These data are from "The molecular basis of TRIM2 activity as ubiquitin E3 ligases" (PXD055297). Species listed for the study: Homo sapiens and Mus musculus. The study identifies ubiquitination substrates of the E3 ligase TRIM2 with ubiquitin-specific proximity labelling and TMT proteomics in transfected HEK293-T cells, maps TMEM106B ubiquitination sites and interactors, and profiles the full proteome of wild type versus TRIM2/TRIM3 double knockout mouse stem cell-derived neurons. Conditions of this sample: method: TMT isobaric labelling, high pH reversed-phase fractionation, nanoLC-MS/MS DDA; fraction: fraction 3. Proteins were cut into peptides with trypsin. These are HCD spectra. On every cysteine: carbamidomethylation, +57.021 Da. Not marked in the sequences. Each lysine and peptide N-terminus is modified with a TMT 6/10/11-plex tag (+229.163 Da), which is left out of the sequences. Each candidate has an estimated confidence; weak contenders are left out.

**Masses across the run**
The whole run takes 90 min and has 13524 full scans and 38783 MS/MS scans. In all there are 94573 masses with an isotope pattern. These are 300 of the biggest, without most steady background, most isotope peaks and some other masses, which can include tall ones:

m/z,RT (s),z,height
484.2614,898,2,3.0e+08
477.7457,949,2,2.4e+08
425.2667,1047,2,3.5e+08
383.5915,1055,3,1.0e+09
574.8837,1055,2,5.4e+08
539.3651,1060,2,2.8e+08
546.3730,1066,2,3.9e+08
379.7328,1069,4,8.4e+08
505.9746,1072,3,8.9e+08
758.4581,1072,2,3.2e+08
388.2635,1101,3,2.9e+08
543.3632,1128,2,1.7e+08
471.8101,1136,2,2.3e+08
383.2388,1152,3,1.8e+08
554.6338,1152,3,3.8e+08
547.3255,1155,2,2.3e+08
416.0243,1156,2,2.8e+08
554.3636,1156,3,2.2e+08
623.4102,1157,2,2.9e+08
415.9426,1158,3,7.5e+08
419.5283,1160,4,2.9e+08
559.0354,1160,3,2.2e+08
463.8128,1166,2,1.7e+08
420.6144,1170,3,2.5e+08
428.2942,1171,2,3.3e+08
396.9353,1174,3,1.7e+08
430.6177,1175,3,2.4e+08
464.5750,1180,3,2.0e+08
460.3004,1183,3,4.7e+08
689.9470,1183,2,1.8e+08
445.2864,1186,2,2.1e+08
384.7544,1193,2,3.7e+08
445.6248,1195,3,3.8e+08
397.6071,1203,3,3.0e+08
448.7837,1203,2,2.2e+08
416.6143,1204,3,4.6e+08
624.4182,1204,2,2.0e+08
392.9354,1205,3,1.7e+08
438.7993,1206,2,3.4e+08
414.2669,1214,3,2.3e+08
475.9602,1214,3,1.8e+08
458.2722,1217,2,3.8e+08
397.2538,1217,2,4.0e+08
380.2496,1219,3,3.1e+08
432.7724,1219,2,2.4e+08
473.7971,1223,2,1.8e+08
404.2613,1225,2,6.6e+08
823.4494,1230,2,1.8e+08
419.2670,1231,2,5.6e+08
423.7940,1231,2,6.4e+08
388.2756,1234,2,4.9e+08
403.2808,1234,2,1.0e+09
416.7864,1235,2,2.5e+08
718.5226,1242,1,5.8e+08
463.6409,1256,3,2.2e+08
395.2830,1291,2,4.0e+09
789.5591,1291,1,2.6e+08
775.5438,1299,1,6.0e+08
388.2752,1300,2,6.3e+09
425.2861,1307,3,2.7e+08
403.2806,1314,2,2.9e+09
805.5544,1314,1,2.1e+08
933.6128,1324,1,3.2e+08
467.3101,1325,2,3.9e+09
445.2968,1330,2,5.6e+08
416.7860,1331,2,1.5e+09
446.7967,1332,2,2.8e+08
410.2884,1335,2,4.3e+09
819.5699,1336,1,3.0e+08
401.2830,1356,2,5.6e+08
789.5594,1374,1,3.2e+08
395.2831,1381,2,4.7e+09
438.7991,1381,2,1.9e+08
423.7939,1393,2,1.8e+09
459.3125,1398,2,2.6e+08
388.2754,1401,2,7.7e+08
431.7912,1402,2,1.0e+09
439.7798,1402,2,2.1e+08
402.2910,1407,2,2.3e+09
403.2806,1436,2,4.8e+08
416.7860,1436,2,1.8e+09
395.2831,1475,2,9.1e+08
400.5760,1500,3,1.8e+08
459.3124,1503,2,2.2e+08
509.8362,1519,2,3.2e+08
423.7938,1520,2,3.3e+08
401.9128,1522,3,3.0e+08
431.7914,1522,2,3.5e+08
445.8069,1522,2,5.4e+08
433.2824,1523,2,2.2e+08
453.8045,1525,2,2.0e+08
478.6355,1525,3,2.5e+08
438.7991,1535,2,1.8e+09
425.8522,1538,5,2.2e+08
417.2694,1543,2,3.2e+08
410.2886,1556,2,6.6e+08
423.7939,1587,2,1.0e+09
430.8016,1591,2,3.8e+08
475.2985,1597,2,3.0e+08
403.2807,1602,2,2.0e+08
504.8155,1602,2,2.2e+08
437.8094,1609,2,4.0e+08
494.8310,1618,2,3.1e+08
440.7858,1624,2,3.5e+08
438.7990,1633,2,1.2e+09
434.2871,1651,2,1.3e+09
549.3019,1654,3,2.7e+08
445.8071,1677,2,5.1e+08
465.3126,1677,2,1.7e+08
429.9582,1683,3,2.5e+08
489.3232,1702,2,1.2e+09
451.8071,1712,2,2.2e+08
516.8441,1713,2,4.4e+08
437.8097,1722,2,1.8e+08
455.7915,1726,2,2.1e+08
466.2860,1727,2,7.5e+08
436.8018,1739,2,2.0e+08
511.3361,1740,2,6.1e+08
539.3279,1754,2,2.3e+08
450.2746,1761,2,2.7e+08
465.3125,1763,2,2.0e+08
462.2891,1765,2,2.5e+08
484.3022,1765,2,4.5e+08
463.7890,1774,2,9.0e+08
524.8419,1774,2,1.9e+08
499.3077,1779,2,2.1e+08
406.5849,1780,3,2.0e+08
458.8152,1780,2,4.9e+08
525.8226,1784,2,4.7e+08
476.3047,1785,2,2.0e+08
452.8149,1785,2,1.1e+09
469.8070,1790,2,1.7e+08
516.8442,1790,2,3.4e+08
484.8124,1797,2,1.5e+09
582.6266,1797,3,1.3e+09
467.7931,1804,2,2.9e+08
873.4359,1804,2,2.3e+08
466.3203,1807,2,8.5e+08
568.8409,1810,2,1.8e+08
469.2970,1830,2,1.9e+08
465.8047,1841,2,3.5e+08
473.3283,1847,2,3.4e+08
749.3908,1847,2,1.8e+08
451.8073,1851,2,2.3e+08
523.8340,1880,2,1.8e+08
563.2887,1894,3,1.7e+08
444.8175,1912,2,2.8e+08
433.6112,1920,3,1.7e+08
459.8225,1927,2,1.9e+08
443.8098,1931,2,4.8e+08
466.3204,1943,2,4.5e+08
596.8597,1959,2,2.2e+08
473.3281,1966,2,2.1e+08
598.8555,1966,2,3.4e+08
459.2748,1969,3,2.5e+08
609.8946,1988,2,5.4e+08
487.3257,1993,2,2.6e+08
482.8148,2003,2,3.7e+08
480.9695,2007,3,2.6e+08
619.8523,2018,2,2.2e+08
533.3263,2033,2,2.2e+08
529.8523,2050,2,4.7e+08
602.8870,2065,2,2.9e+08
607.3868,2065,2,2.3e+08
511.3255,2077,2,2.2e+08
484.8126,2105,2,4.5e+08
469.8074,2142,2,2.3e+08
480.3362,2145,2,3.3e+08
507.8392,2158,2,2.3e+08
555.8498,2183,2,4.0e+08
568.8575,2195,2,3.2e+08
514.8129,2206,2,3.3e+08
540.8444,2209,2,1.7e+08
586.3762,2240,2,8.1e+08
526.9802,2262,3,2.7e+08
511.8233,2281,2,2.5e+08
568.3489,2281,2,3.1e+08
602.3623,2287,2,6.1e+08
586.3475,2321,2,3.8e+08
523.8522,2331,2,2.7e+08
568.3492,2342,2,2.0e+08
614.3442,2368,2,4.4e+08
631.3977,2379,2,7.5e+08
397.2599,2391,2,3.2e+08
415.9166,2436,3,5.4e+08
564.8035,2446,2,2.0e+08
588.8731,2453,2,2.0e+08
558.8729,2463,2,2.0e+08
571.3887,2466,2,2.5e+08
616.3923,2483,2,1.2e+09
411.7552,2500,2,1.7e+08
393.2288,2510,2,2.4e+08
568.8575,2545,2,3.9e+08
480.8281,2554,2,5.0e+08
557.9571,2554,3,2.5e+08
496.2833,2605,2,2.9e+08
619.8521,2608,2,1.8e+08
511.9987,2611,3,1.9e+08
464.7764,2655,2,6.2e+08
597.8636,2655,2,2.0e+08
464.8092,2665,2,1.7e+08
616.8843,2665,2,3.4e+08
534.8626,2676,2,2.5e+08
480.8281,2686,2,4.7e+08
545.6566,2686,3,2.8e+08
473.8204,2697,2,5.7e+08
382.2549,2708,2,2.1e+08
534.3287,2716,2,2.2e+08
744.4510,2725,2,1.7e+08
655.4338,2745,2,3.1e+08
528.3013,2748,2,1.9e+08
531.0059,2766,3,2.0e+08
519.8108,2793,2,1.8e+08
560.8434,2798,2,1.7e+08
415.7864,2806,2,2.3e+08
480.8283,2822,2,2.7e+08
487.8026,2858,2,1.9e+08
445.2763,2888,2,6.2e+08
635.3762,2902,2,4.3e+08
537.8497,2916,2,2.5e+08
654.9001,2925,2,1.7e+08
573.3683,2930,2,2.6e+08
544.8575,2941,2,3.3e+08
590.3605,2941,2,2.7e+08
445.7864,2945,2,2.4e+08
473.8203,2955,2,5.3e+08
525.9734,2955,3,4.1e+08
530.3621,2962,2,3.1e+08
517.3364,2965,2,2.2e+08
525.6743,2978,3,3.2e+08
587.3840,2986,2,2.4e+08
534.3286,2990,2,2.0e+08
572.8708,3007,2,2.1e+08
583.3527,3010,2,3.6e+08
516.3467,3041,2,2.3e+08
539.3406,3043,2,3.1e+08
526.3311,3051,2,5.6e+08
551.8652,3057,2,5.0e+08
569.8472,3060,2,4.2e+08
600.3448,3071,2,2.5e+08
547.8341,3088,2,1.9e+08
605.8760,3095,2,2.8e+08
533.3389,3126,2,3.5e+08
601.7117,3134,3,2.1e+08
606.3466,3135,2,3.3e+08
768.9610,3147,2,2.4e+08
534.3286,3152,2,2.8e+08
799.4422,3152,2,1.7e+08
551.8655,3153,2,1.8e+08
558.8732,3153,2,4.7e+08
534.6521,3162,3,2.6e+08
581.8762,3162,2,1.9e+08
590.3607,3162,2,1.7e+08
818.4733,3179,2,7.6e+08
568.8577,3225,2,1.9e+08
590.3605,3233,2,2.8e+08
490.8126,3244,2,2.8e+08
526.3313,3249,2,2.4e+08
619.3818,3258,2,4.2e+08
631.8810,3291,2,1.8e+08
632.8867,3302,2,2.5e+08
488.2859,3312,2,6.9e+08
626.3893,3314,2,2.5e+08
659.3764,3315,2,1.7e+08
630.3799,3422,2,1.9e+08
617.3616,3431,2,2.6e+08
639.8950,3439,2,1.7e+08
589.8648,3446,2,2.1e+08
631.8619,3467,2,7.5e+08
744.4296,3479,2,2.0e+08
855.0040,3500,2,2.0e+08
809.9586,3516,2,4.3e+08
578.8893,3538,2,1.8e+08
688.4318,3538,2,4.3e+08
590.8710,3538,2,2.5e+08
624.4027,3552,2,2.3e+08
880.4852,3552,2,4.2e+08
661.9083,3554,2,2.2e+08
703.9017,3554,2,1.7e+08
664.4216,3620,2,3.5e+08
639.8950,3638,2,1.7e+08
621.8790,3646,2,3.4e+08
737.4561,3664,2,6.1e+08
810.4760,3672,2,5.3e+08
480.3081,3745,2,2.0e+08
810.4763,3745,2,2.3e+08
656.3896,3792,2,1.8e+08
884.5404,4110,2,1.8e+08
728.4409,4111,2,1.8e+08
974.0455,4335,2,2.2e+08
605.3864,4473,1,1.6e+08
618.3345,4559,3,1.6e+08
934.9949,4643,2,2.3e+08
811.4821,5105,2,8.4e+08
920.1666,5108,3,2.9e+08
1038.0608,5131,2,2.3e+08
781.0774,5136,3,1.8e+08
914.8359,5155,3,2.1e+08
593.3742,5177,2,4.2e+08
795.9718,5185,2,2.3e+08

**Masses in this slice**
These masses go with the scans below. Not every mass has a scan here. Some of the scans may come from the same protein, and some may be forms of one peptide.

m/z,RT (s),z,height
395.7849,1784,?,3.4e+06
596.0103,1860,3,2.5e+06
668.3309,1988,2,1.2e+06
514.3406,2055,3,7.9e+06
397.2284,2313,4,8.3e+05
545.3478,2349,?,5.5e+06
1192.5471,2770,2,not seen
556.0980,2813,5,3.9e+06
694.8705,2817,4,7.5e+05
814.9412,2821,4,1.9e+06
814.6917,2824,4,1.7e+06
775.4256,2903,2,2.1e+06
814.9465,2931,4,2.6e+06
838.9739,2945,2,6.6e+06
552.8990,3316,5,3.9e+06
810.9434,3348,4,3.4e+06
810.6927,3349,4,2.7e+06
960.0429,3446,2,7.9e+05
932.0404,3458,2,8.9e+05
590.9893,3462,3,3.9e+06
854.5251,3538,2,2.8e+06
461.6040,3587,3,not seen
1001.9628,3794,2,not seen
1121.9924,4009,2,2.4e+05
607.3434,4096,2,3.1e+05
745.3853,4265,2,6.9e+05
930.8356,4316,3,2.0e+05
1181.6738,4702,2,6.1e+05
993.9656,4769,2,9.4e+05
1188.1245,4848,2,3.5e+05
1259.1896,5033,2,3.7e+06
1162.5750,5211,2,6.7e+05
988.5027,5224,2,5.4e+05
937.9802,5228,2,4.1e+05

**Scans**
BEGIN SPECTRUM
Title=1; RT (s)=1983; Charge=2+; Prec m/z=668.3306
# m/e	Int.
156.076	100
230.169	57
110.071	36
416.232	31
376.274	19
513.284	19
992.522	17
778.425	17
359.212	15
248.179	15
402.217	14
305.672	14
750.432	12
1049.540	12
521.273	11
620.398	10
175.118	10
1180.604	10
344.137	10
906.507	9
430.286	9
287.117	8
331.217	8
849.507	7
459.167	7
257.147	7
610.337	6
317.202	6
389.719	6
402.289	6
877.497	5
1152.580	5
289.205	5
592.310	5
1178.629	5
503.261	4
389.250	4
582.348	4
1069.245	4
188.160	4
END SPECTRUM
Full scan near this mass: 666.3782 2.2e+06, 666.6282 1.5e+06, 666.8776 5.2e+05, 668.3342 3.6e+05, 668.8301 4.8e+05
Peptide: EGPPPAVDGMH, firm
Protein: Prenylcysteine oxidase 1 (Pcyox1, Q9CQF9)
Fragment matches: 156.076: y1 +H; 287.117: y2 +M; 344.137: y3 +G; 459.167: y4 +D; 359.212: b1 +E; 416.232: b2 +G; 513.284: b3 +P; 610.337: b4 +P; 778.425: b6 +PA; 877.497: b7 +V; 992.522: b8 +D; 1049.540: b9 +G; 331.217: a1; 750.432: a6; 110.071: imm H; 230.169: cleaved tag

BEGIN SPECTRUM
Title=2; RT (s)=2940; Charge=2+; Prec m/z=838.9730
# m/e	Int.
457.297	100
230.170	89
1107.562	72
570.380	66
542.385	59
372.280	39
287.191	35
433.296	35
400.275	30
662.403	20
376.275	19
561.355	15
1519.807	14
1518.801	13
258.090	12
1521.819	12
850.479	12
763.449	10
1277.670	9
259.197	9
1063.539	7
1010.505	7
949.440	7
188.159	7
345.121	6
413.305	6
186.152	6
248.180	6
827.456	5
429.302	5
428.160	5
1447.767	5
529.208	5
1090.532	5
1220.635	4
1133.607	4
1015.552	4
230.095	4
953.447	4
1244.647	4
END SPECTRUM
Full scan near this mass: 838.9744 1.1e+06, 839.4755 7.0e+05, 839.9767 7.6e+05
Peptide: GIGLPCSTTQGK, firm
Protein: Alpha-mannosidase 2 (Man2a1, P27046)
Fragment matches: 376.275: y1 +K; 433.296: y2 +G; 561.355: y3 +Q; 662.403: y4 +T; 763.449: y5 +T; 850.479: y6 +S; 1010.505: y7 +C; 1107.562: y8 +P; 1277.670: y10 +GL; 287.191: b1 +G; 400.275: b2 +I; 457.297: b3 +G; 570.380: b4 +L; 827.456: b6 +PC; 1244.647: b10; 1090.532: y8-NH3; 259.197: a1; 372.280: a2; 429.302: a3; 542.385: a4; 230.095: internal PC-CO; 258.090: internal PC; 345.121: internal PCS; 230.170: cleaved tag

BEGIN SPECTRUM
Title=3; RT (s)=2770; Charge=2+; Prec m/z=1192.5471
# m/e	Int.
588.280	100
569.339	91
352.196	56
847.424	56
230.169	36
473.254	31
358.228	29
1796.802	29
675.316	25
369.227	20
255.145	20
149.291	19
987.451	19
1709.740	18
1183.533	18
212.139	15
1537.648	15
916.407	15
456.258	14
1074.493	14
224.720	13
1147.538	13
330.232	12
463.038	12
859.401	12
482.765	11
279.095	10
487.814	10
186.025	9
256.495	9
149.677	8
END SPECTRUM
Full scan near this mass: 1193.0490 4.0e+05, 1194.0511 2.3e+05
Peptide: QDDSPSGASYGQDYDLSPPR, firm
Protein: Cyclin-dependent kinase 12 (Cdk12, Q14AX6)
Fragment matches: 369.227: y3 +PPR; 456.258: y4 +S; 569.339: y5 +L; 847.424: y7 +YD; 1147.538: y10 +GQD; 1796.802: y17; 358.228: b1 +Q; 473.254: b2 +D; 588.280: b3 +D; 675.316: b4 +S; 859.401: b6 +PS; 916.407: b7 +G; 987.451: b8 +A; 1074.493: b9 +S; 1537.648: b13; 255.145: y2-NH3; 352.196: y3-NH3; 330.232: a1; 1183.533: prec-H2O++; 279.095: internal DY; 230.169: cleaved tag

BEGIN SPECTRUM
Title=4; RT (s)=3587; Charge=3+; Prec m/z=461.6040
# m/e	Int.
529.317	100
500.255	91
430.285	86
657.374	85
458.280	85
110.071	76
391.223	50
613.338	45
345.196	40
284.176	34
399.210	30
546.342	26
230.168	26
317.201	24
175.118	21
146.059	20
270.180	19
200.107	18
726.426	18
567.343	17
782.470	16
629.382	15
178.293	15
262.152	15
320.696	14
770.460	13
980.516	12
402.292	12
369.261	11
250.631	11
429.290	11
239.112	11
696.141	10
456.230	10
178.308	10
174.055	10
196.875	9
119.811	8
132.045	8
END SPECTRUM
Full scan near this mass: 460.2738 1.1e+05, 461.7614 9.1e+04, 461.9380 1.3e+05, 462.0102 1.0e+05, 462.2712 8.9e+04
Peptide: DIAQLLTHSR, firm
Protein: Protein SCAI (Scai, Q8C8N2)
Fragment matches: 175.118: y1 +R; 262.152: y2 +S; 399.210: y3 +H; 200.107: y3++; 500.255: y4 +T; 250.631: y4++; 613.338: y5 +L; 726.426: y6 +L; 345.196: b1 +D; 458.280: b2 +I; 529.317: b3 +A; 657.374: b4 +Q; 770.460: b5 +L; 317.201: a1; 430.285: a2; 629.382: a4; 239.112: internal TH; 110.071: imm H; 230.168: cleaved tag

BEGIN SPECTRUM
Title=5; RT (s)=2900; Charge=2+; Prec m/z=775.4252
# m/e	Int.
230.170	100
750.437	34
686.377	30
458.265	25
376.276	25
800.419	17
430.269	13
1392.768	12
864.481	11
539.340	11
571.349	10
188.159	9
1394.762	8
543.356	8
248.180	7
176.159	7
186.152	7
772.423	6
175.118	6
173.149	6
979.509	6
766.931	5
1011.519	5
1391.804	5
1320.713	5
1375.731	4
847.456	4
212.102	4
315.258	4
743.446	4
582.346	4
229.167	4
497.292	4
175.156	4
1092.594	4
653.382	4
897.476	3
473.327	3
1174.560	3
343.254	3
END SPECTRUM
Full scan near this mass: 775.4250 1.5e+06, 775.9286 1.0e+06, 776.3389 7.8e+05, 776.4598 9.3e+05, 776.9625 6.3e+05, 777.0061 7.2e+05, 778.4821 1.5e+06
Peptide: PMIDNPNYK, firm
Protein: Calnexin (Canx, P35564)
Fragment matches: 376.276: y1 +K; 539.340: y2 +Y; 653.382: y3 +N; 750.437: y4 +P; 864.481: y5 +N; 979.509: y6 +D; 1092.594: y7 +I; 458.265: b2 +PM; 571.349: b3 +I; 686.377: b4 +D; 800.419: b5 +N; 897.476: b6 +P; 1011.519: b7 +N; 847.456: y5-NH3; 430.269: a2; 543.356: a3; 772.423: a5; 212.102: internal NP; 230.170: cleaved tag

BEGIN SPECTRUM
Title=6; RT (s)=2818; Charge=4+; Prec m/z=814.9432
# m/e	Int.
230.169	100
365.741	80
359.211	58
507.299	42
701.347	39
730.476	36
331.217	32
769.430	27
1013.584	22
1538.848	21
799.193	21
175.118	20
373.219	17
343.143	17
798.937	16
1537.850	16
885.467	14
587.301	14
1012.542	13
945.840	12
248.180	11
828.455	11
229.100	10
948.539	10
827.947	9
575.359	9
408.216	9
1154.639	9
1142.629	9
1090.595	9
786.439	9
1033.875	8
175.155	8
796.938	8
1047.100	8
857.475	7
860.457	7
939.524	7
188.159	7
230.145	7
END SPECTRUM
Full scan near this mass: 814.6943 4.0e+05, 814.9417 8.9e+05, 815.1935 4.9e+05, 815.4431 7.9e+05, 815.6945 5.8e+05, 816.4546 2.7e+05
Peptide: EPMNLASQM(+15.99)NKPGIQEPADKPTR as its M+1 isotope, good
Protein: Protein SCAI (Scai, Q8C8N2)
Fragment matches: 175.118: y1 +R; 373.219: y3 +PT; 730.476: y4 +K; 365.741: y4++; 1013.584: y7 +PAD; 507.299: y7++; 1142.629: y8 +E; 1537.850: y12; 769.430: y12++; 359.211: b1 +E; 587.301: b3 +PM; 701.347: b4 +N; 885.467: b6 +LA; 331.217: a1; 857.475: a6; 229.100: internal PM; 343.143: internal PMN; 230.169: cleaved tag; 1538.848: y12 iso1

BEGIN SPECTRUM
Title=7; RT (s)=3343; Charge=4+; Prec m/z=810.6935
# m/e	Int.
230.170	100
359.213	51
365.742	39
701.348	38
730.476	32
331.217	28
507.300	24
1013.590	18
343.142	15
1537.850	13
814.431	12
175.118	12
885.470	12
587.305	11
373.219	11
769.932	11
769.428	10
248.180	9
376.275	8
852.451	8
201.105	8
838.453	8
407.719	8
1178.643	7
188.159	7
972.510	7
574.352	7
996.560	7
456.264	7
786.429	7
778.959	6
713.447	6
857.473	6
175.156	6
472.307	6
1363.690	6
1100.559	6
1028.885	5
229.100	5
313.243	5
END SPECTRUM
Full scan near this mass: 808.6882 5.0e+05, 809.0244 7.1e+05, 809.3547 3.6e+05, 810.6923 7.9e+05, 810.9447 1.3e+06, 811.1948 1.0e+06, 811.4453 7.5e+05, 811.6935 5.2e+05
Peptide: EPMNLASQMNKPGIQEPADKPTR, firm
Protein: Protein SCAI (Scai, Q8C8N2)
Fragment matches: 175.118: y1 +R; 373.219: y3 +PT; 730.476: y4 +K; 365.742: y4++; 1013.590: y7 +PAD; 507.300: y7++; 1537.850: y12; 769.428: y12++; 359.213: b1 +E; 456.264: b2 +P; 587.305: b3 +M; 701.348: b4 +N; 814.431: b5 +L; 885.470: b6 +A; 1100.559: b8 +SQ; 713.447: y4-NH3; 996.560: y7-NH3; 331.217: a1; 857.473: a6; 201.105: internal PM-CO; 229.100: internal PM; 343.142: internal PMN; 472.307: internal NK; 230.170: cleaved tag; 769.932: y12++ iso1

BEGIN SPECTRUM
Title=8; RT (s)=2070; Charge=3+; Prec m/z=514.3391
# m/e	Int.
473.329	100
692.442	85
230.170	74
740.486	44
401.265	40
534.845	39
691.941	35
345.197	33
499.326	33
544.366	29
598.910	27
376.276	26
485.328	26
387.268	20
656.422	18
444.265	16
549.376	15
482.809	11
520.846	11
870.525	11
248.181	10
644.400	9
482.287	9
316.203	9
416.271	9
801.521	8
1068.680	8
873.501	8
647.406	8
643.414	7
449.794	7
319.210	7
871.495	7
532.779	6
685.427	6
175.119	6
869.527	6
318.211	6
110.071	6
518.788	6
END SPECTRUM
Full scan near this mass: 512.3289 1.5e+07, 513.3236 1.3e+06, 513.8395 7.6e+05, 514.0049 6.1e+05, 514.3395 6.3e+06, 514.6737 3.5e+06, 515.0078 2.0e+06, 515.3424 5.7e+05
Peptide: DVKPVAPK, firm
Protein: Cyclin-dependent kinase 12 (Cdk12, Q14AX6)
Fragment matches: 376.276: y1 +K; 473.329: y2 +P; 544.366: y3 +A; 740.486: y5 +PV; 549.376: y6++ +K; 598.910: y7++ +V; 345.197: b1 +D; 444.265: b2 +V; 801.521: b3 +K; 401.265: b3++; 449.794: b4++ +P; 499.326: b5++ +V; 1068.680: b6 +A; 534.845: b6++; 416.271: a2; 230.170: cleaved tag

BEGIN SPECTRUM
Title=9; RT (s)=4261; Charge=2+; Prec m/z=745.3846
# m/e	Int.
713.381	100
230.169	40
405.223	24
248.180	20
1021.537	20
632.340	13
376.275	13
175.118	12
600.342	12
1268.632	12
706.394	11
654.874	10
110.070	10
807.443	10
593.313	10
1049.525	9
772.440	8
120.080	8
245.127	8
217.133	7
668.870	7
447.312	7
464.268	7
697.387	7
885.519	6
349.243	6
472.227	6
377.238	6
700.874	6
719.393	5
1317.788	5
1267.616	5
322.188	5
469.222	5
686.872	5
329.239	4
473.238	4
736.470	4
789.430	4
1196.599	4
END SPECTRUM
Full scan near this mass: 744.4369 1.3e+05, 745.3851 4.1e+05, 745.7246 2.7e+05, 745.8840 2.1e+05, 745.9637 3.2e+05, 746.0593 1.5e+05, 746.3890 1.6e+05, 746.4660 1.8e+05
Peptide: FSELTVDM(+15.99)FR, firm
Protein: Protein SCAI (Scai, Q8C8N2)
Fragment matches: 175.118: y1 +R; 322.188: y2 +F; 469.222: y3 +M(+15.99); 377.238: b1 +F; 464.268: b2 +S; 593.313: b3 +E; 706.394: b4 +L; 807.443: b5 +T; 1021.537: b7 +VD; 405.223: y3-CH4SO; 1049.525: y9-CH4SO; 789.430: b5-H2O; 349.243: a1; 713.381: prec-CH4SO++; 120.080: imm F; 230.169: cleaved tag

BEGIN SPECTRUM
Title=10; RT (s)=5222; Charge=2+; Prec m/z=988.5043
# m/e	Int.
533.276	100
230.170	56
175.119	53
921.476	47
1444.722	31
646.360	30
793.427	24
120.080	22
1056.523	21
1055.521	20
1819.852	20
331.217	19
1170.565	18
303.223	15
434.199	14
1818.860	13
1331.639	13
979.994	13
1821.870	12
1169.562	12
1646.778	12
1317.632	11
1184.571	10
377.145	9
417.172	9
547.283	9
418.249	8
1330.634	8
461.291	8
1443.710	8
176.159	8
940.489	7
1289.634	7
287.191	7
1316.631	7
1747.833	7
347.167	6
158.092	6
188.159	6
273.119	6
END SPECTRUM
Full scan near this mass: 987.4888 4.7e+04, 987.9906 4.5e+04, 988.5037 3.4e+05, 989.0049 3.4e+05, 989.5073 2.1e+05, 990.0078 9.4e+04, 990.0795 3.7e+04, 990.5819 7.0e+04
Peptide: TSDIFFDNFIISGDR, firm
Protein: Calnexin (Canx, P35564)
Fragment matches: 175.119: y1 +R; 347.167: y3 +GD; 434.199: y4 +S; 547.283: y5 +I; 921.476: y8 +NFI; 1330.634: y11 +FFD; 1443.710: y12 +I; 331.217: b1 +T; 418.249: b2 +S; 533.276: b3 +D; 646.360: b4 +I; 793.427: b5 +F; 940.489: b6 +F; 1055.521: b7 +D; 1169.562: b8 +N; 1316.631: b9 +F; 158.092: y1-NH3; 273.119: y2-NH3; 417.172: y4-NH3; 303.223: a1; 979.994: prec-NH3++; 377.145: internal FDN; 120.080: imm F; 230.170: cleaved tag; 1056.523: b7 iso1; 1317.632: b9 iso1

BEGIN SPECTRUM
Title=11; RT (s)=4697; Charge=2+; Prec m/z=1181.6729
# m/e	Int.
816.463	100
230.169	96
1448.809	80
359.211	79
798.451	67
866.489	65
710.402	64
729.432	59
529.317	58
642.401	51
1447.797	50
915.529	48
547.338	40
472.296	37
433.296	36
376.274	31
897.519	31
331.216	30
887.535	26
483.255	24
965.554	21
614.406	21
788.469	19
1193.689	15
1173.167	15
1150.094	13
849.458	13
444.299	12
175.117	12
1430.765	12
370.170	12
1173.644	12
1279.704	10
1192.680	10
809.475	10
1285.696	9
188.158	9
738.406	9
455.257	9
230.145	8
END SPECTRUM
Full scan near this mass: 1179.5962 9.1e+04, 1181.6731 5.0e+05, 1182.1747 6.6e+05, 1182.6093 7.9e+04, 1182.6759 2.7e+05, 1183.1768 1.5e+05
Peptide: ELGLSSVPASGGLVGVYNGK, firm
Protein: Prenylcysteine oxidase 1 (Pcyox1, Q9CQF9)
Fragment matches: 376.274: y1 +K; 433.296: y2 +G; 547.338: y3 +N; 710.402: y4 +Y; 809.475: y5 +V; 866.489: y6 +G; 965.554: y7 +V; 1192.680: y10 +GGL; 1279.704: y11 +S; 1447.797: y13 +PA; 359.211: b1 +E; 472.296: b2 +L; 529.317: b3 +G; 642.401: b4 +L; 729.432: b5 +S; 816.463: b6 +S; 915.529: b7 +V; 849.458: y6-NH3; 1430.765: y13-NH3; 798.451: b6-H2O; 897.519: b7-H2O; 331.216: a1; 444.299: a2; 614.406: a4; 788.469: a6; 887.535: a7; 370.170: internal PASGG; 483.255: internal PASGGL; 230.169: cleaved tag; 1448.809: y13 iso1

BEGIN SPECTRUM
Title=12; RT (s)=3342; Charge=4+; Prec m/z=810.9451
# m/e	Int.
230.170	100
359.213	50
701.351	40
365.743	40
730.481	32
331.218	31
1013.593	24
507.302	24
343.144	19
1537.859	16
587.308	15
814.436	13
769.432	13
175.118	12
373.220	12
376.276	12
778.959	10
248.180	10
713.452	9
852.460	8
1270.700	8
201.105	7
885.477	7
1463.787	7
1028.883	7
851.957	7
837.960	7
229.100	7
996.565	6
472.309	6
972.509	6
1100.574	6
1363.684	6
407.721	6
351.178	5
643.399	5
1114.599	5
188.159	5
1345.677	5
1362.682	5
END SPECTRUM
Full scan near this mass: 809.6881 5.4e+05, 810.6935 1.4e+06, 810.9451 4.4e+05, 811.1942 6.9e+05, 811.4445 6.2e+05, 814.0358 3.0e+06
Peptide: EPMNLASQMNKPGIQEPADKPTR as its M+1 isotope, firm
Protein: Protein SCAI (Scai, Q8C8N2)
Fragment matches: 175.118: y1 +R; 373.220: y3 +PT; 730.481: y4 +K; 365.743: y4++; 1013.593: y7 +PAD; 507.302: y7++; 1270.700: y9 +QE; 1537.859: y12 +PGI; 769.432: y12++; 359.213: b1 +E; 587.308: b3 +PM; 701.351: b4 +N; 814.436: b5 +L; 885.477: b6 +A; 972.509: b7 +S; 1100.574: b8 +Q; 851.957: b11++ +MNK; 713.452: y4-NH3; 996.565: y7-NH3; 331.218: a1; 201.105: internal PM-CO; 229.100: internal PM; 343.144: internal PMN; 472.309: internal NK; 230.170: cleaved tag; 852.460: b11++ iso1

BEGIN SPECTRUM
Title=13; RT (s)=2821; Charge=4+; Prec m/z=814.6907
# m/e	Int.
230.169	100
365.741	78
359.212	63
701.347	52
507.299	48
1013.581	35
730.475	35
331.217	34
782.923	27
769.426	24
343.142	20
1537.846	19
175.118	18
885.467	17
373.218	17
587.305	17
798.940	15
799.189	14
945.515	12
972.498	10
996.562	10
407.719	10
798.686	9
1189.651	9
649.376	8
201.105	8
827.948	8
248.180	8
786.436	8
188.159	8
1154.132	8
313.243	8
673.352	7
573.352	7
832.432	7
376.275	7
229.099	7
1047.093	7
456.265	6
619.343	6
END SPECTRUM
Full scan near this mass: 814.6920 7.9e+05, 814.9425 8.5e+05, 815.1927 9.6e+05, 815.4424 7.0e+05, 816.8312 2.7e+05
Relative to scan 7, this peptide measures about 15.99 Da heavier. Recurring here: scan 7's y1, y3, y4, y4++, y7, y7++, y12 and y12++.
Peptide: EPMNLASQM(+15.99)NKPGIQEPADKPTR, firm
Protein: Protein SCAI (Scai, Q8C8N2)
Fragment matches: 175.118: y1 +R; 373.218: y3 +PT; 730.475: y4 +K; 365.741: y4++; 1013.581: y7 +PAD; 507.299: y7++; 1537.846: y12; 769.426: y12++; 359.212: b1 +E; 456.265: b2 +P; 587.305: b3 +M; 701.347: b4 +N; 885.467: b6 +LA; 972.498: b7 +S; 996.562: y7-NH3; 331.217: a1; 673.352: a4; 798.686: prec-CH4SO++++; 201.105: internal PM-CO; 229.099: internal PM; 343.142: internal PMN; 619.343: internal M(+15.99)NK; 230.169: cleaved tag; 798.940: prec-CH4SO++++ iso1; 799.189: prec-CH4SO++++ iso2

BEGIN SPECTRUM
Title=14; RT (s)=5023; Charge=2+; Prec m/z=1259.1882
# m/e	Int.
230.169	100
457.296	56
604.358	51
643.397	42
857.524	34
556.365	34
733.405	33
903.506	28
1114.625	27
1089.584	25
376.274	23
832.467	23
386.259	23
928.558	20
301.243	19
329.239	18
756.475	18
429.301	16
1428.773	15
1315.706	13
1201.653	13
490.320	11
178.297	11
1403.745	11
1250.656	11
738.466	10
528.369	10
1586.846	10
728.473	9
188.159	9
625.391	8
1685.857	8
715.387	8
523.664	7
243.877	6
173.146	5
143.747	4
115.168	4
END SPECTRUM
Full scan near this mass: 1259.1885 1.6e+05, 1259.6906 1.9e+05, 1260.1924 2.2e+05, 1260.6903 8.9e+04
Peptide: VGAVSLTAADSNLWAVEGGNK, firm
Protein: Prenylcysteine oxidase 1 (Pcyox1, Q9CQF9)
Fragment matches: 376.274: y1 +K; 490.320: y2 +N; 604.358: y4 +GG; 733.405: y5 +E; 832.467: y6 +V; 903.506: y7 +A; 1089.584: y8 +W; 1403.745: y11 +SNL; 329.239: b1 +V; 386.259: b2 +G; 457.296: b3 +A; 556.365: b4 +V; 643.397: b5 +S; 756.475: b6 +L; 857.524: b7 +T; 928.558: b8 +A; 1114.625: b10 +AD; 1201.653: b11 +S; 1315.706: b12 +N; 1428.773: b13 +L; 715.387: y5-H2O; 625.391: b5-H2O; 738.466: b6-H2O; 301.243: a1; 429.301: a3; 528.369: a4; 1250.656: prec-NH3++; 230.169: cleaved tag

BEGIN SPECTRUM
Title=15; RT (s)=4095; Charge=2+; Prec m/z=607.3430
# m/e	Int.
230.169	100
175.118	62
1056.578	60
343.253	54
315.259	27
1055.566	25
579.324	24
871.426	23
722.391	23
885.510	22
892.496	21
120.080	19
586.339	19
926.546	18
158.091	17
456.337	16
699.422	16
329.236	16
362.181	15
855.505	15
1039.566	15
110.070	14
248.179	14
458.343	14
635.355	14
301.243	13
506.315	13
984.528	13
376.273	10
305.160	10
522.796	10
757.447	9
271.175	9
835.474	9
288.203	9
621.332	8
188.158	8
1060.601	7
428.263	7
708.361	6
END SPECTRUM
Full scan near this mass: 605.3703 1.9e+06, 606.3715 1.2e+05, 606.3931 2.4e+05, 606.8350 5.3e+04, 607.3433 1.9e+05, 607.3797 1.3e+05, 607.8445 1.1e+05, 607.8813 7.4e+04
Peptide: LYESLGFR, firm
Protein: N-acetylaspartate synthetase (Nat8l, Q3UGX3)
Fragment matches: 175.118: y1 +R; 579.324: y5; 708.361: y6 +E; 871.426: y7 +Y; 343.253: b1 +L; 506.315: b2 +Y; 635.355: b3 +E; 722.391: b4 +S; 835.474: b5 +L; 892.496: b6 +G; 1039.566: b7 +F; 158.091: y1-NH3; 305.160: y2-NH3; 362.181: y3-NH3; 315.259: a1; 120.080: imm F; 230.169: cleaved tag
Apparently also in the isolation window: VQEIVGALR (2+), giving 288.203: y2; 586.339: b3; 699.422: b4; 855.505: b6; 885.510: y8; 926.546: b7

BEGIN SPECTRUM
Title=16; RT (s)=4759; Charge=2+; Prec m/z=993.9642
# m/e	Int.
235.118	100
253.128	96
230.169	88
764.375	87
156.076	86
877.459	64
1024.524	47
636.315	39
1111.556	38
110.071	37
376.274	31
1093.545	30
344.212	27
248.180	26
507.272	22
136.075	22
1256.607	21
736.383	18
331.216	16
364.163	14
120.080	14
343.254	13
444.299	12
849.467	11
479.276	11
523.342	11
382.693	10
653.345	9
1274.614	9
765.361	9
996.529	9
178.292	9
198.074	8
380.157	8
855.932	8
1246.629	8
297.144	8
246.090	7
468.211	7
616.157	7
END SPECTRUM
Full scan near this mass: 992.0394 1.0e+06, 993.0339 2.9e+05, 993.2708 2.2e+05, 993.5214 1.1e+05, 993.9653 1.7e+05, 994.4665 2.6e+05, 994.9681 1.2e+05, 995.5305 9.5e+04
Peptide: NYEQLFSYMNSQPH, firm
Protein: Alpha-mannosidase 2 (Man2a1, P27046)
Fragment matches: 156.076: y1 +H; 253.128: y2 +P; 344.212: b1 +N; 507.272: b2 +Y; 636.315: b3 +E; 764.375: b4 +Q; 877.459: b5 +L; 1024.524: b6 +F; 1111.556: b7 +S; 1274.614: b8 +Y; 235.118: y2-H2O; 364.163: y3-NH3; 1093.545: b7-H2O; 1256.607: b8-H2O; 479.276: a2; 736.383: a4; 849.467: a5; 996.529: a6; 1246.629: a8; 246.090: internal MN; 110.071: imm H; 120.080: imm F; 136.075: imm Y; 230.169: cleaved tag

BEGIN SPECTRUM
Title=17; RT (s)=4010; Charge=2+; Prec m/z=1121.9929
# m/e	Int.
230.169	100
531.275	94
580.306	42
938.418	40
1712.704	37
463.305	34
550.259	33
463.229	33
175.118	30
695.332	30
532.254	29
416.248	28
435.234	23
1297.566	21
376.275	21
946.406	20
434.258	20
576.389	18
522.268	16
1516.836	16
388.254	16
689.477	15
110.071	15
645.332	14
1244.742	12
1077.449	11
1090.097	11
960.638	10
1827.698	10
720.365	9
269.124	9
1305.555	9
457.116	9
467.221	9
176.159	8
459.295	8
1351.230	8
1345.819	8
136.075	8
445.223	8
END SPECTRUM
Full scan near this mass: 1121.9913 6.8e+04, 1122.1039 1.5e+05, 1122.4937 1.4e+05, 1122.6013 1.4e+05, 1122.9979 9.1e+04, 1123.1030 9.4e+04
Peptide: WN(+0.98)GNEDMIDQDDLYER, firm
Protein: Prenylcysteine oxidase 1 (Pcyox1, Q9CQF9)
Fragment matches: 175.118: y1 +R; 467.221: y3 +YE; 580.306: y4 +L; 695.332: y5 +D; 938.418: y7 +QD; 1297.566: y10 +MID; 1712.704: y14; 416.248: b1 +W; 531.275: b2 +N(+0.98); 946.406: b6; 1077.449: b7 +M; 1305.555: b9 +ID; 388.254: a1; 136.075: imm Y; 230.169: cleaved tag

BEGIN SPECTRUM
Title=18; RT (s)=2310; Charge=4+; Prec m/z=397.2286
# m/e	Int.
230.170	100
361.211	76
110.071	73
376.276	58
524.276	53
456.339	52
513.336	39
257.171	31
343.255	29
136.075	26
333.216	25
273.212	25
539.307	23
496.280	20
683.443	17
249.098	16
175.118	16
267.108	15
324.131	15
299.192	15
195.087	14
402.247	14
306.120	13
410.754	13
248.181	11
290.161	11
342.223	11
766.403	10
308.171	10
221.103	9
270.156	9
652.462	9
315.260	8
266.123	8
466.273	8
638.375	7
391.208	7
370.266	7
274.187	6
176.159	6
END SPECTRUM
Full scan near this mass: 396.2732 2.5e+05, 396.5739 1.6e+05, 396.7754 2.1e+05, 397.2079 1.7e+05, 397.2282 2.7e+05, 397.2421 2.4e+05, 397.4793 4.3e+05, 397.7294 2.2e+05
Peptide: MYIEHGIHK, firm
Protein: Interleukin-1 receptor accessory protein (Il1rap, Q61730)
Fragment matches: 376.276: y1 +K; 513.336: y2 +H; 257.171: y2++; 683.443: y4 +GI; 342.223: y4++; 410.754: y5++ +H; 361.211: b1 +M; 524.276: b2 +Y; 766.403: b4 +IE; 466.273: y6-H2O++; 333.216: a1; 496.280: a2; 195.087: internal HG; 249.098: internal EH-H2O; 267.108: internal EH; 306.120: internal EHG-H2O; 308.171: internal HGI; 324.131: internal EHG; 110.071: imm H; 136.075: imm Y; 230.170: cleaved tag
Apparently also in the isolation window: LIPVHQVR (3+), giving 175.118: y1; 274.187: y2; 402.247: y3; 456.339: b2; 539.307: y4; 638.375: y5; 652.462: b4

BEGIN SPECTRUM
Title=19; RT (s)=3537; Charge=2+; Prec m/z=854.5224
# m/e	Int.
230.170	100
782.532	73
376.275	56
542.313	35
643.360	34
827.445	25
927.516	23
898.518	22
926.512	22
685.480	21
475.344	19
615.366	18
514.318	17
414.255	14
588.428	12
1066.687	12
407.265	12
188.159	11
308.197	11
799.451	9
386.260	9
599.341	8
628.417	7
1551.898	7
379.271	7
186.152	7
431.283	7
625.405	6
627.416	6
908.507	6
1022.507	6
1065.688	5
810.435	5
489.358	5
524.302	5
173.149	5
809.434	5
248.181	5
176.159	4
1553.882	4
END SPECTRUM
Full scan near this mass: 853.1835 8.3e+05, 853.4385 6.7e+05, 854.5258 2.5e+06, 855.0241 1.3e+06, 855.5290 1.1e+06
Peptide: PSQTPSVPPLVK, firm
Protein: Nucleoporin NDC1 (Ndc1, Q8VCB1)
Fragment matches: 376.275: y1 +K; 475.344: y2 +V; 588.428: y3 +L; 685.480: y4 +P; 782.532: y5 +P; 1065.688: y8 +PSV; 414.255: b2 +PS; 542.313: b3 +Q; 643.360: b4 +T; 827.445: b6 +PS; 926.512: b7 +V; 524.302: b3-H2O; 809.434: b6-H2O; 908.507: b7-H2O; 386.260: a2; 514.318: a3; 615.366: a4; 799.451: a6; 898.518: a7; 308.197: internal PPL; 407.265: internal VPPL; 230.170: cleaved tag; 927.516: b7 iso1

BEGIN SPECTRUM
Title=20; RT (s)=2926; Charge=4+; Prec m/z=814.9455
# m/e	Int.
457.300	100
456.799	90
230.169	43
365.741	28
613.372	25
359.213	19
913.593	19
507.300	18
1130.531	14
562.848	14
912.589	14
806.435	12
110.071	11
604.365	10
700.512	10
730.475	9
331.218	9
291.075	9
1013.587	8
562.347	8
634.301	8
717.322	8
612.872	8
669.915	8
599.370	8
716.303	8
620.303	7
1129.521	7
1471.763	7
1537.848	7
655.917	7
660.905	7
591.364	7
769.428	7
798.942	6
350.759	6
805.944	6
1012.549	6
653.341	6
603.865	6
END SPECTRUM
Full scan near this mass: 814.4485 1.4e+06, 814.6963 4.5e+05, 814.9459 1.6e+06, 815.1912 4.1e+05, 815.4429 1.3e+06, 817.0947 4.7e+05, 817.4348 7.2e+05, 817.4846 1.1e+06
Peptide: EPM(+15.99)NLASQMNKPGIQEPADKPTR as its M+1 isotope, tentative; EPMNLASQM(+15.99)NKPGIQEPADKPTR as its M+1 isotope, speculative
Same sequence; the site is what is uncertain.
Protein: Protein SCAI (Scai, Q8C8N2), if the peptide is right
Fragment matches for the leading candidate: 730.475: y4; 365.741: y4++; 1013.587: y7 +PAD; 507.300: y7++; 1537.848: y12; 769.428: y12++; 359.213: b1 +E; 653.341: b4-CH4SO; 331.218: a1; 230.169: cleaved tag

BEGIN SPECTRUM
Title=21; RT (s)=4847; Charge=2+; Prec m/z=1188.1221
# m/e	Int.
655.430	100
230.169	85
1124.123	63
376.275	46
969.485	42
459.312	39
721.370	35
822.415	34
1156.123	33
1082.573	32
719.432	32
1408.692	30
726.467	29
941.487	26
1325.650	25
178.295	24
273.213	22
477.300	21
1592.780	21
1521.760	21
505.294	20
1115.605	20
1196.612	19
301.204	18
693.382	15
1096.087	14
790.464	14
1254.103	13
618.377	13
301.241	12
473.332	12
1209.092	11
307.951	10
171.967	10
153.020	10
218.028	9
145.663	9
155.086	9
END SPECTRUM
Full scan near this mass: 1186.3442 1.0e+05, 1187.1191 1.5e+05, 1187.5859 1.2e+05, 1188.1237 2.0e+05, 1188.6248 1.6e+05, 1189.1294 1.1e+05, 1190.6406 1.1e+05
Peptide: AGFSETFLNEM(+15.99)IAPVM(+15.99)K, firm
Protein: Prenylcysteine oxidase 1 (Pcyox1, Q9CQF9)
Fragment matches: 376.275: y1 +K; 719.432: y4 +PVM(+15.99); 790.464: y5 +A; 301.204: b1 +A; 505.294: b3 +GF; 721.370: b5 +SE; 822.415: b6 +T; 969.485: b7 +F; 1082.573: b8 +L; 1196.612: b9 +N; 1325.650: b10 +E; 459.312: y2-CH4SO; 655.430: y4-CH4SO; 726.467: y5-CH4SO; 1408.692: b11-CH4SO; 273.213: a1; 477.300: a3; 941.487: a7; 1156.123: prec-CH4SO++; 230.169: cleaved tag

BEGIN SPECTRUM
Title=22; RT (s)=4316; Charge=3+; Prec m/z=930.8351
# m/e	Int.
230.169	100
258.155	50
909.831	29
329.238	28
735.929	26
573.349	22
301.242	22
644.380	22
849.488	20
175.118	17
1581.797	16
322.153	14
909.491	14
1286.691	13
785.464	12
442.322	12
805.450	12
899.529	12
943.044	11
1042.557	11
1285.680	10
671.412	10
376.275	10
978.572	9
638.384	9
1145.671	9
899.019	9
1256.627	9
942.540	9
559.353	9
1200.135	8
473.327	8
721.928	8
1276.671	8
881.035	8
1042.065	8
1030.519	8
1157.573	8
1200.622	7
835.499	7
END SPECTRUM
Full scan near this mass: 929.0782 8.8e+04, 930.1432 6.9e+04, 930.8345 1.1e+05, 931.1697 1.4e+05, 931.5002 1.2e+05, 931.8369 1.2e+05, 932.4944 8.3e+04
Peptide: VLSDSGKPVEVQVSAVWNDM(+15.99)R, firm
Protein: Alpha-mannosidase 2 (Man2a1, P27046)
Fragment matches: 175.118: y1 +R; 322.153: y2 +M(+15.99); 329.238: b1 +V; 442.322: b2 +L; 644.380: b4 +SD; 573.349: b7++ +SGK; 671.412: b9++ +PV; 735.929: b10++ +E; 785.464: b11++ +V; 849.488: b12++ +Q; 899.019: b13++ +V; 942.540: b14++ +S; 258.155: y2-CH4SO; 1157.573: y10-CH4SO; 1256.627: y11-CH4SO; 1581.797: y14-CH4SO; 301.242: a1; 909.491: prec-CH4SO+++; 230.169: cleaved tag; 909.831: prec-CH4SO+++ iso1; 943.044: b14++ iso1

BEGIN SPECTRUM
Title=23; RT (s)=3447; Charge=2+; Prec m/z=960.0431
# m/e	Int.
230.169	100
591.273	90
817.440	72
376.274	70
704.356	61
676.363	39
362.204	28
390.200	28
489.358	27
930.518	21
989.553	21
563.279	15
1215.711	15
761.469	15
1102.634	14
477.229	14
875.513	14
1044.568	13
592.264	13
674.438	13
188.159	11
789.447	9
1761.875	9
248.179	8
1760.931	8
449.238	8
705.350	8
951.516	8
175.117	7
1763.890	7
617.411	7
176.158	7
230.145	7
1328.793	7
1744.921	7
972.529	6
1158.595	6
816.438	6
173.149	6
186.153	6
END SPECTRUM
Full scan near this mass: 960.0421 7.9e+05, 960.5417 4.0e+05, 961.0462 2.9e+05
Peptide: CSNILLNNSGQIK, firm
Protein: Cyclin-dependent kinase 12 (Cdk12, Q14AX6)
Fragment matches: 376.274: y1 +K; 489.358: y2 +I; 617.411: y3 +Q; 674.438: y4 +G; 761.469: y5 +S; 875.513: y6 +N; 989.553: y7 +N; 1102.634: y8 +L; 1215.711: y9 +L; 1328.793: y10 +I; 390.200: b1 +C; 477.229: b2 +S; 591.273: b3 +N; 704.356: b4 +I; 817.440: b5 +L; 930.518: b6 +L; 1044.568: b7 +N; 1158.595: b8 +N; 972.529: y7-NH3; 362.204: a1; 449.238: a2; 563.279: a3; 676.363: a4; 789.447: a5; 951.516: prec-NH3++; 230.169: cleaved tag

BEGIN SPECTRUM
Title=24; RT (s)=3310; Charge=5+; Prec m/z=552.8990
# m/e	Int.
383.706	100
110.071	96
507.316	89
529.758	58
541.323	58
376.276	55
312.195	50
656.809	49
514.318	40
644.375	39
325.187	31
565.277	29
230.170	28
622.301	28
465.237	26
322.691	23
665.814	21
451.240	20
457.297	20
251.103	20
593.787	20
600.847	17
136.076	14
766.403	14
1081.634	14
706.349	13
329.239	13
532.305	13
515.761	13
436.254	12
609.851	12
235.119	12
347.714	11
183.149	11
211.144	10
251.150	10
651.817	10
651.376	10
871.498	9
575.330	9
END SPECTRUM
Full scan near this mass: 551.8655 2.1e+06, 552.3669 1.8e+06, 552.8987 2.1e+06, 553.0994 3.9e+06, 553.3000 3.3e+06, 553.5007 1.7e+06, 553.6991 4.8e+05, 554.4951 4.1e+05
Peptide: VQGHDYEAGGSVIHPLNLHMK, firm
Protein: Prenylcysteine oxidase 1 (Pcyox1, Q9CQF9)
Fragment matches: 376.276: y1 +K; 507.316: y2 +M; 644.375: y3 +H; 322.691: y3++; 871.498: y5 +NL; 436.254: y5++; 1081.634: y7 +PL; 541.323: y7++; 609.851: y8++ +H; 329.239: b1 +V; 457.297: b2 +Q; 514.318: b3 +G; 651.376: b4 +H; 766.403: b5 +D; 383.706: b5++; 465.237: b6++ +Y; 529.758: b7++ +E; 565.277: b8++ +A; 593.787: b9++ +G; 622.301: b10++ +G; 665.814: b11++ +S; 656.809: b11-H2O++; 706.349: b12-H2O++; 183.149: internal PL-CO; 211.144: internal PL; 235.119: internal HP; 251.150: internal IH; 325.187: internal PLN; 575.330: internal PLNLH; 110.071: imm H; 136.076: imm Y; 230.170: cleaved tag

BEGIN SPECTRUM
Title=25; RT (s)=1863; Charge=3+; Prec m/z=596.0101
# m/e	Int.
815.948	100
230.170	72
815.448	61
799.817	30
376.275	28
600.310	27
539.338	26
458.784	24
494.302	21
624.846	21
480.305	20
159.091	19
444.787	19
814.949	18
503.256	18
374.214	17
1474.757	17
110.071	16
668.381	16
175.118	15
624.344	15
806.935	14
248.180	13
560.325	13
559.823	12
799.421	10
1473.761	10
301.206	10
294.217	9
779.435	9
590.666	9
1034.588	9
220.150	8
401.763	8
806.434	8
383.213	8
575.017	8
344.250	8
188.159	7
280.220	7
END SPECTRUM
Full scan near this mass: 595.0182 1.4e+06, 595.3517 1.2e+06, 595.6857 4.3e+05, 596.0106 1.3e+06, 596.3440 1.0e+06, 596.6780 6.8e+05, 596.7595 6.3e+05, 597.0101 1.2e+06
Peptide: KQSNAMEYK, firm
Protein: Calnexin (Canx, P35564)
Fragment matches: 376.275: y1 +K; 539.338: y2 +Y; 668.381: y3 +E; 799.421: y4 +M; 294.217: b1++ +K; 401.763: b3++ +QS; 458.784: b4++ +N; 494.302: b5++ +A; 559.823: b6++ +M; 624.344: b7++ +E; 230.170: cleaved tag; 560.325: b6++ iso1; 624.846: b7++ iso1

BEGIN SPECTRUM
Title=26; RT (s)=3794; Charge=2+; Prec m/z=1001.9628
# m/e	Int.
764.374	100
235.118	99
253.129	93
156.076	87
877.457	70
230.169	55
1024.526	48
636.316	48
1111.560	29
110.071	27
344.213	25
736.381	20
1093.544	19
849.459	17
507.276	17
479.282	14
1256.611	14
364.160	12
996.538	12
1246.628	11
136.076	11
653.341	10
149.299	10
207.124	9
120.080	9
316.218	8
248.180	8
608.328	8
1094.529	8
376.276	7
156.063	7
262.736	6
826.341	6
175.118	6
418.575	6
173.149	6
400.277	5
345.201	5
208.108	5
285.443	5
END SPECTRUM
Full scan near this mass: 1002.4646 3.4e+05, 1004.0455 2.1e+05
Compared with scan 16, this peptide measures about 16.00 Da heavier. Recurring here: scan 16's b2, b3, b4, b5, b6, b7, y1 and y2.
Peptide: NYEQLFSYM(+15.99)NSQPH, firm
Protein: Alpha-mannosidase 2 (Man2a1, P27046)
Fragment matches: 156.076: y1 +H; 253.129: y2 +P; 344.213: b1 +N; 507.276: b2 +Y; 636.316: b3 +E; 764.374: b4 +Q; 877.457: b5 +L; 1024.526: b6 +F; 1111.560: b7 +S; 235.118: y2-H2O; 364.160: y3-NH3; 1093.544: b7-H2O; 1094.529: b7-NH3; 1256.611: b8-H2O; 316.218: a1; 479.282: a2; 608.328: a3; 736.381: a4; 849.459: a5; 996.538: a6; 110.071: imm H; 120.080: imm F; 136.076: imm Y; 230.169: cleaved tag

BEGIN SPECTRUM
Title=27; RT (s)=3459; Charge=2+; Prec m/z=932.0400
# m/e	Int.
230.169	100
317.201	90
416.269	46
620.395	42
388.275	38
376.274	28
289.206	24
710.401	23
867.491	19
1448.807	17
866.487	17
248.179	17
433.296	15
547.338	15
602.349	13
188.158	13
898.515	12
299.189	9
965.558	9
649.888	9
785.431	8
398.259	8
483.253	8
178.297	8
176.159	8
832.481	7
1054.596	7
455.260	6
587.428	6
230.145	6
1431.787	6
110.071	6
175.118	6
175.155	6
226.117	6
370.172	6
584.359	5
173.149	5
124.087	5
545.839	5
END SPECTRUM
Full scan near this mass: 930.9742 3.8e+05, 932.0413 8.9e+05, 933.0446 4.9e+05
Against scan 11, this peptide measures about 499.27 Da lighter. Shared peaks include that scan's y1, y2, y3, y4, y6 and y7. Shifted by that mass: that scan's b6 to 317.201 (b1 here), b7 to 416.269 (b2 here).
Peptide: SVPASGGLVGVYNGK, firm
Protein: Prenylcysteine oxidase 1 (Pcyox1, Q9CQF9)
Fragment matches: 376.274: y1 +K; 433.296: y2 +G; 547.338: y3 +N; 710.401: y4 +Y; 866.487: y6 +GV; 965.558: y7 +V; 317.201: b1 +S; 416.269: b2 +V; 584.359: b4 +PA; 785.431: b7 +SGG; 898.515: b8 +L; 1054.596: b10 +VG; 398.259: b2-H2O; 289.206: a1; 388.275: a2; 370.172: internal PASGG; 483.253: internal PASGGL; 230.169: cleaved tag

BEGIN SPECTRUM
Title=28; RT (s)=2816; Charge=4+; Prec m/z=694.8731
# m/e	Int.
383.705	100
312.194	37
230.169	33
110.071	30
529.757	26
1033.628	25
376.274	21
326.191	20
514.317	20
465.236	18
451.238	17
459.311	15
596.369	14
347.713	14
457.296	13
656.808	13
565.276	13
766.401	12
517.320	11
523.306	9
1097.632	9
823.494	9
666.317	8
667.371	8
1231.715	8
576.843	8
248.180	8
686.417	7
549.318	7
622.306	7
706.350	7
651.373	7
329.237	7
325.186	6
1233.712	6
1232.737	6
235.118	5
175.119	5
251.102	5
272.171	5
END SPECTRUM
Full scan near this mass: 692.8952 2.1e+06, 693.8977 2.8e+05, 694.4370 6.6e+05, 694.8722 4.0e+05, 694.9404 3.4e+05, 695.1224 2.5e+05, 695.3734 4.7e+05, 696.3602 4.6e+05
Against scan 24, the neutral mass is about 16.00 Da heavier. Shared peaks include scan 24's b3, b4, b5, b5++, b6++, b7++, b8++ and y1. Shifted by that mass, divided by the ion's charge: that scan's y7 to 1097.632, y7++ to 549.318.
Peptide: VQGHDYEAGGSVIHPLNLHM(+15.99)K, firm
Protein: Prenylcysteine oxidase 1 (Pcyox1, Q9CQF9)
Fragment matches: 376.274: y1 +K; 523.306: y2 +M(+15.99); 1097.632: y7; 549.318: y7++; 329.237: b1 +V; 457.296: b2 +Q; 514.317: b3 +G; 651.373: b4 +H; 326.191: b4++; 766.401: b5 +D; 383.705: b5++; 465.236: b6++ +Y; 529.757: b7++ +E; 565.276: b8++ +A; 459.311: y2-CH4SO; 596.369: y3-CH4SO; 823.494: y5-CH4SO; 1033.628: y7-CH4SO; 517.320: y7-CH4SO++; 656.808: b11-H2O++; 235.118: internal HP; 325.186: internal PLN; 110.071: imm H; 230.169: cleaved tag

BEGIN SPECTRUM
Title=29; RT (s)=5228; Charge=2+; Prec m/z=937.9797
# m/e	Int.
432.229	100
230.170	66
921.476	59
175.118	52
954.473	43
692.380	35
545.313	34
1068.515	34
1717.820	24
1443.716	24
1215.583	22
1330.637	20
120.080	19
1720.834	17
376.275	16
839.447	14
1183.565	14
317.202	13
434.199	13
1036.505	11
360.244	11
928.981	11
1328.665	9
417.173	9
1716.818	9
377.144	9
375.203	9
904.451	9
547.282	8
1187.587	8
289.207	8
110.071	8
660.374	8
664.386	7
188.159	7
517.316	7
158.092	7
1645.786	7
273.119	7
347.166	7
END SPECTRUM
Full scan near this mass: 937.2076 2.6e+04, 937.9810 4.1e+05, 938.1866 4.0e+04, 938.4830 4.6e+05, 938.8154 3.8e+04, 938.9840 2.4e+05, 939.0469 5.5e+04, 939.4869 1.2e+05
Relative to scan 10, this peptide measures about 101.05 Da lighter. Recurring here: scan 10's y1, y3, y4, y5, y8, y11 and y12. Shifted by that mass: scan 10's b2 to 317.202 (b1 here), b3 to 432.229 (b2 here), b4 to 545.313 (b3 here), b5 to 692.380 (b4 here), b6 to 839.447 (b5 here).
Peptide: SDIFFDNFIISGDR, firm
Protein: Calnexin (Canx, P35564)
Fragment matches: 175.118: y1 +R; 347.166: y3 +GD; 434.199: y4 +S; 547.282: y5 +I; 921.476: y8 +NFI; 1036.505: y9 +D; 1183.565: y10 +F; 1330.637: y11 +F; 1443.716: y12 +I; 317.202: b1 +S; 432.229: b2 +D; 545.313: b3 +I; 692.380: b4 +F; 839.447: b5 +F; 954.473: b6 +D; 1068.515: b7 +N; 1215.583: b8 +F; 1328.665: b9 +I; 158.092: y1-NH3; 273.119: y2-NH3; 417.173: y4-NH3; 904.451: y8-NH3; 289.207: a1; 517.316: a3; 664.386: a4; 1187.587: a8; 375.203: internal NFI; 377.144: internal FDN; 120.080: imm F; 230.170: cleaved tag

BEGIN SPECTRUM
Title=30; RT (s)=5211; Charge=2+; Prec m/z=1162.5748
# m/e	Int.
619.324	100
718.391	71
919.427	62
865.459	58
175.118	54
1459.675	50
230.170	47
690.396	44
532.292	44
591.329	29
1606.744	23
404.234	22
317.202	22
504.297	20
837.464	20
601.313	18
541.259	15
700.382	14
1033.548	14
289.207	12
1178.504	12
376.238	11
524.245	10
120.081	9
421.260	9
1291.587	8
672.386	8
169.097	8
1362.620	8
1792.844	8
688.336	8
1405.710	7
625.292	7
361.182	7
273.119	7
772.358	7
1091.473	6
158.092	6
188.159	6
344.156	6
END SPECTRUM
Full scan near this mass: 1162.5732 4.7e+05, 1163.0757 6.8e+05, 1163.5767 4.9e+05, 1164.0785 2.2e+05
Peptide: SSQSVFPALSGDFFTYADR, firm
Protein: Alpha-mannosidase 2 (Man2a1, P27046)
Fragment matches: 175.118: y1 +R; 361.182: y3 +AD; 524.245: y4 +Y; 625.292: y5 +T; 772.358: y6 +F; 919.427: y7 +F; 1091.473: y9 +GD; 1178.504: y10 +S; 1291.587: y11 +L; 1362.620: y12 +A; 1459.675: y13 +P; 1606.744: y14 +F; 1792.844: y16 +SV; 317.202: b1 +S; 404.234: b2 +S; 532.292: b3 +Q; 619.324: b4 +S; 718.391: b5 +V; 865.459: b6 +F; 1033.548: b8 +PA; 1405.710: b12; 158.092: y1-NH3; 273.119: y2-NH3; 344.156: y3-NH3; 601.313: b4-H2O; 700.382: b5-H2O; 289.207: a1; 376.238: a2; 504.297: a3; 591.329: a4; 690.396: a5; 837.464: a6; 169.097: internal PA; 541.259: internal PALSGD; 120.081: imm F; 230.170: cleaved tag

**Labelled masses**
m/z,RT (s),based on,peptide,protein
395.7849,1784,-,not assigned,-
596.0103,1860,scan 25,KQSNAMEYK,Canx
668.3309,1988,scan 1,EGPPPAVDGMH,Pcyox1
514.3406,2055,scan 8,DVKPVAPK,Cdk12
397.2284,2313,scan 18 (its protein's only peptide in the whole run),MYIEHGIHK,Il1rap (rests on one peptide)
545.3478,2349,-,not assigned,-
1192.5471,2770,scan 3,QDDSPSGASYGQDYDLSPPR,Cdk12
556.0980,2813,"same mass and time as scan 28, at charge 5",VQGHDYEAGGSVIHPLNLHM(+15.99)K,Pcyox1
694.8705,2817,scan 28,VQGHDYEAGGSVIHPLNLHM(+15.99)K,Pcyox1
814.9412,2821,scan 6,EPMNLASQM(+15.99)NKPGIQEPADKPTR as its M+1 isotope,Scai
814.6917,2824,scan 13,EPMNLASQM(+15.99)NKPGIQEPADKPTR,Scai
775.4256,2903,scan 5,PMIDNPNYK,Canx
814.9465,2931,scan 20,EPM(+15.99)NLASQMNKPGIQEPADKPTR as its M+1 isotope (only a guess),"Scai, if the peptide is right"
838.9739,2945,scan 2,GIGLPCSTTQGK,Man2a1
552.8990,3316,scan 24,VQGHDYEAGGSVIHPLNLHMK,Pcyox1
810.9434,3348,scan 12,EPMNLASQMNKPGIQEPADKPTR as its M+1 isotope,Scai
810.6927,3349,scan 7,EPMNLASQMNKPGIQEPADKPTR,Scai
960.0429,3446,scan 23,CSNILLNNSGQIK,Cdk12
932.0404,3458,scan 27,SVPASGGLVGVYNGK,Pcyox1
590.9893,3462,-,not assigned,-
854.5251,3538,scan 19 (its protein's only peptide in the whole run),PSQTPSVPPLVK,Ndc1 (rests on one peptide)
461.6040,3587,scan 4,DIAQLLTHSR,Scai
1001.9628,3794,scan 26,NYEQLFSYM(+15.99)NSQPH,Man2a1
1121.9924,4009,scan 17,WN(+0.98)GNEDMIDQDDLYER,Pcyox1
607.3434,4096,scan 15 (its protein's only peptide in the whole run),LYESLGFR,Nat8l (rests on one peptide)
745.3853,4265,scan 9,FSELTVDM(+15.99)FR,Scai
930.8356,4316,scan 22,VLSDSGKPVEVQVSAVWNDM(+15.99)R,Man2a1
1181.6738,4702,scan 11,ELGLSSVPASGGLVGVYNGK,Pcyox1
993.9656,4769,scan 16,NYEQLFSYMNSQPH,Man2a1
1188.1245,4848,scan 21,AGFSETFLNEM(+15.99)IAPVM(+15.99)K,Pcyox1
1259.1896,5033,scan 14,VGAVSLTAADSNLWAVEGGNK,Pcyox1
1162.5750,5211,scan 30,SSQSVFPALSGDFFTYADR,Man2a1
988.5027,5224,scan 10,TSDIFFDNFIISGDR,Canx
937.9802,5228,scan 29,SDIFFDNFIISGDR,Canx

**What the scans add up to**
- Scans 1, 11, 14, 17, 21, 24, 27 and 28: 7 peptides of Prenylcysteine oxidase 1 (Pcyox1, Q9CQF9). These scans cover residues 80-100, 105-124, 206-222, 235-255, 393-403 and 485-500 of its 505 residues.
- Scans 2, 16, 22, 26 and 30: 4 peptides of Alpha-mannosidase 2 (Man2a1, P27046). These scans cover residues 440-453, 480-498, 675-695 and 1087-1098 of its 1150 residues.
- Scans 3, 8 and 23: 3 peptides of Cyclin-dependent kinase 12 (Cdk12, Q14AX6). These scans cover residues 232-251, 499-506 and 858-870 of its 1484 residues.
- Scans 4, 6, 7, 9, 12 and 13: 3 peptides of Protein SCAI (Scai, Q8C8N2). These scans cover residues 290-299, 307-329 and 513-522 of its 606 residues. Scan 20 may belong here too.
- Scans 5, 10, 25 and 29: 4 peptides of Calnexin (Canx, P35564). These scans cover residues 373-381, 431-445 and 508-516 of its 591 residues.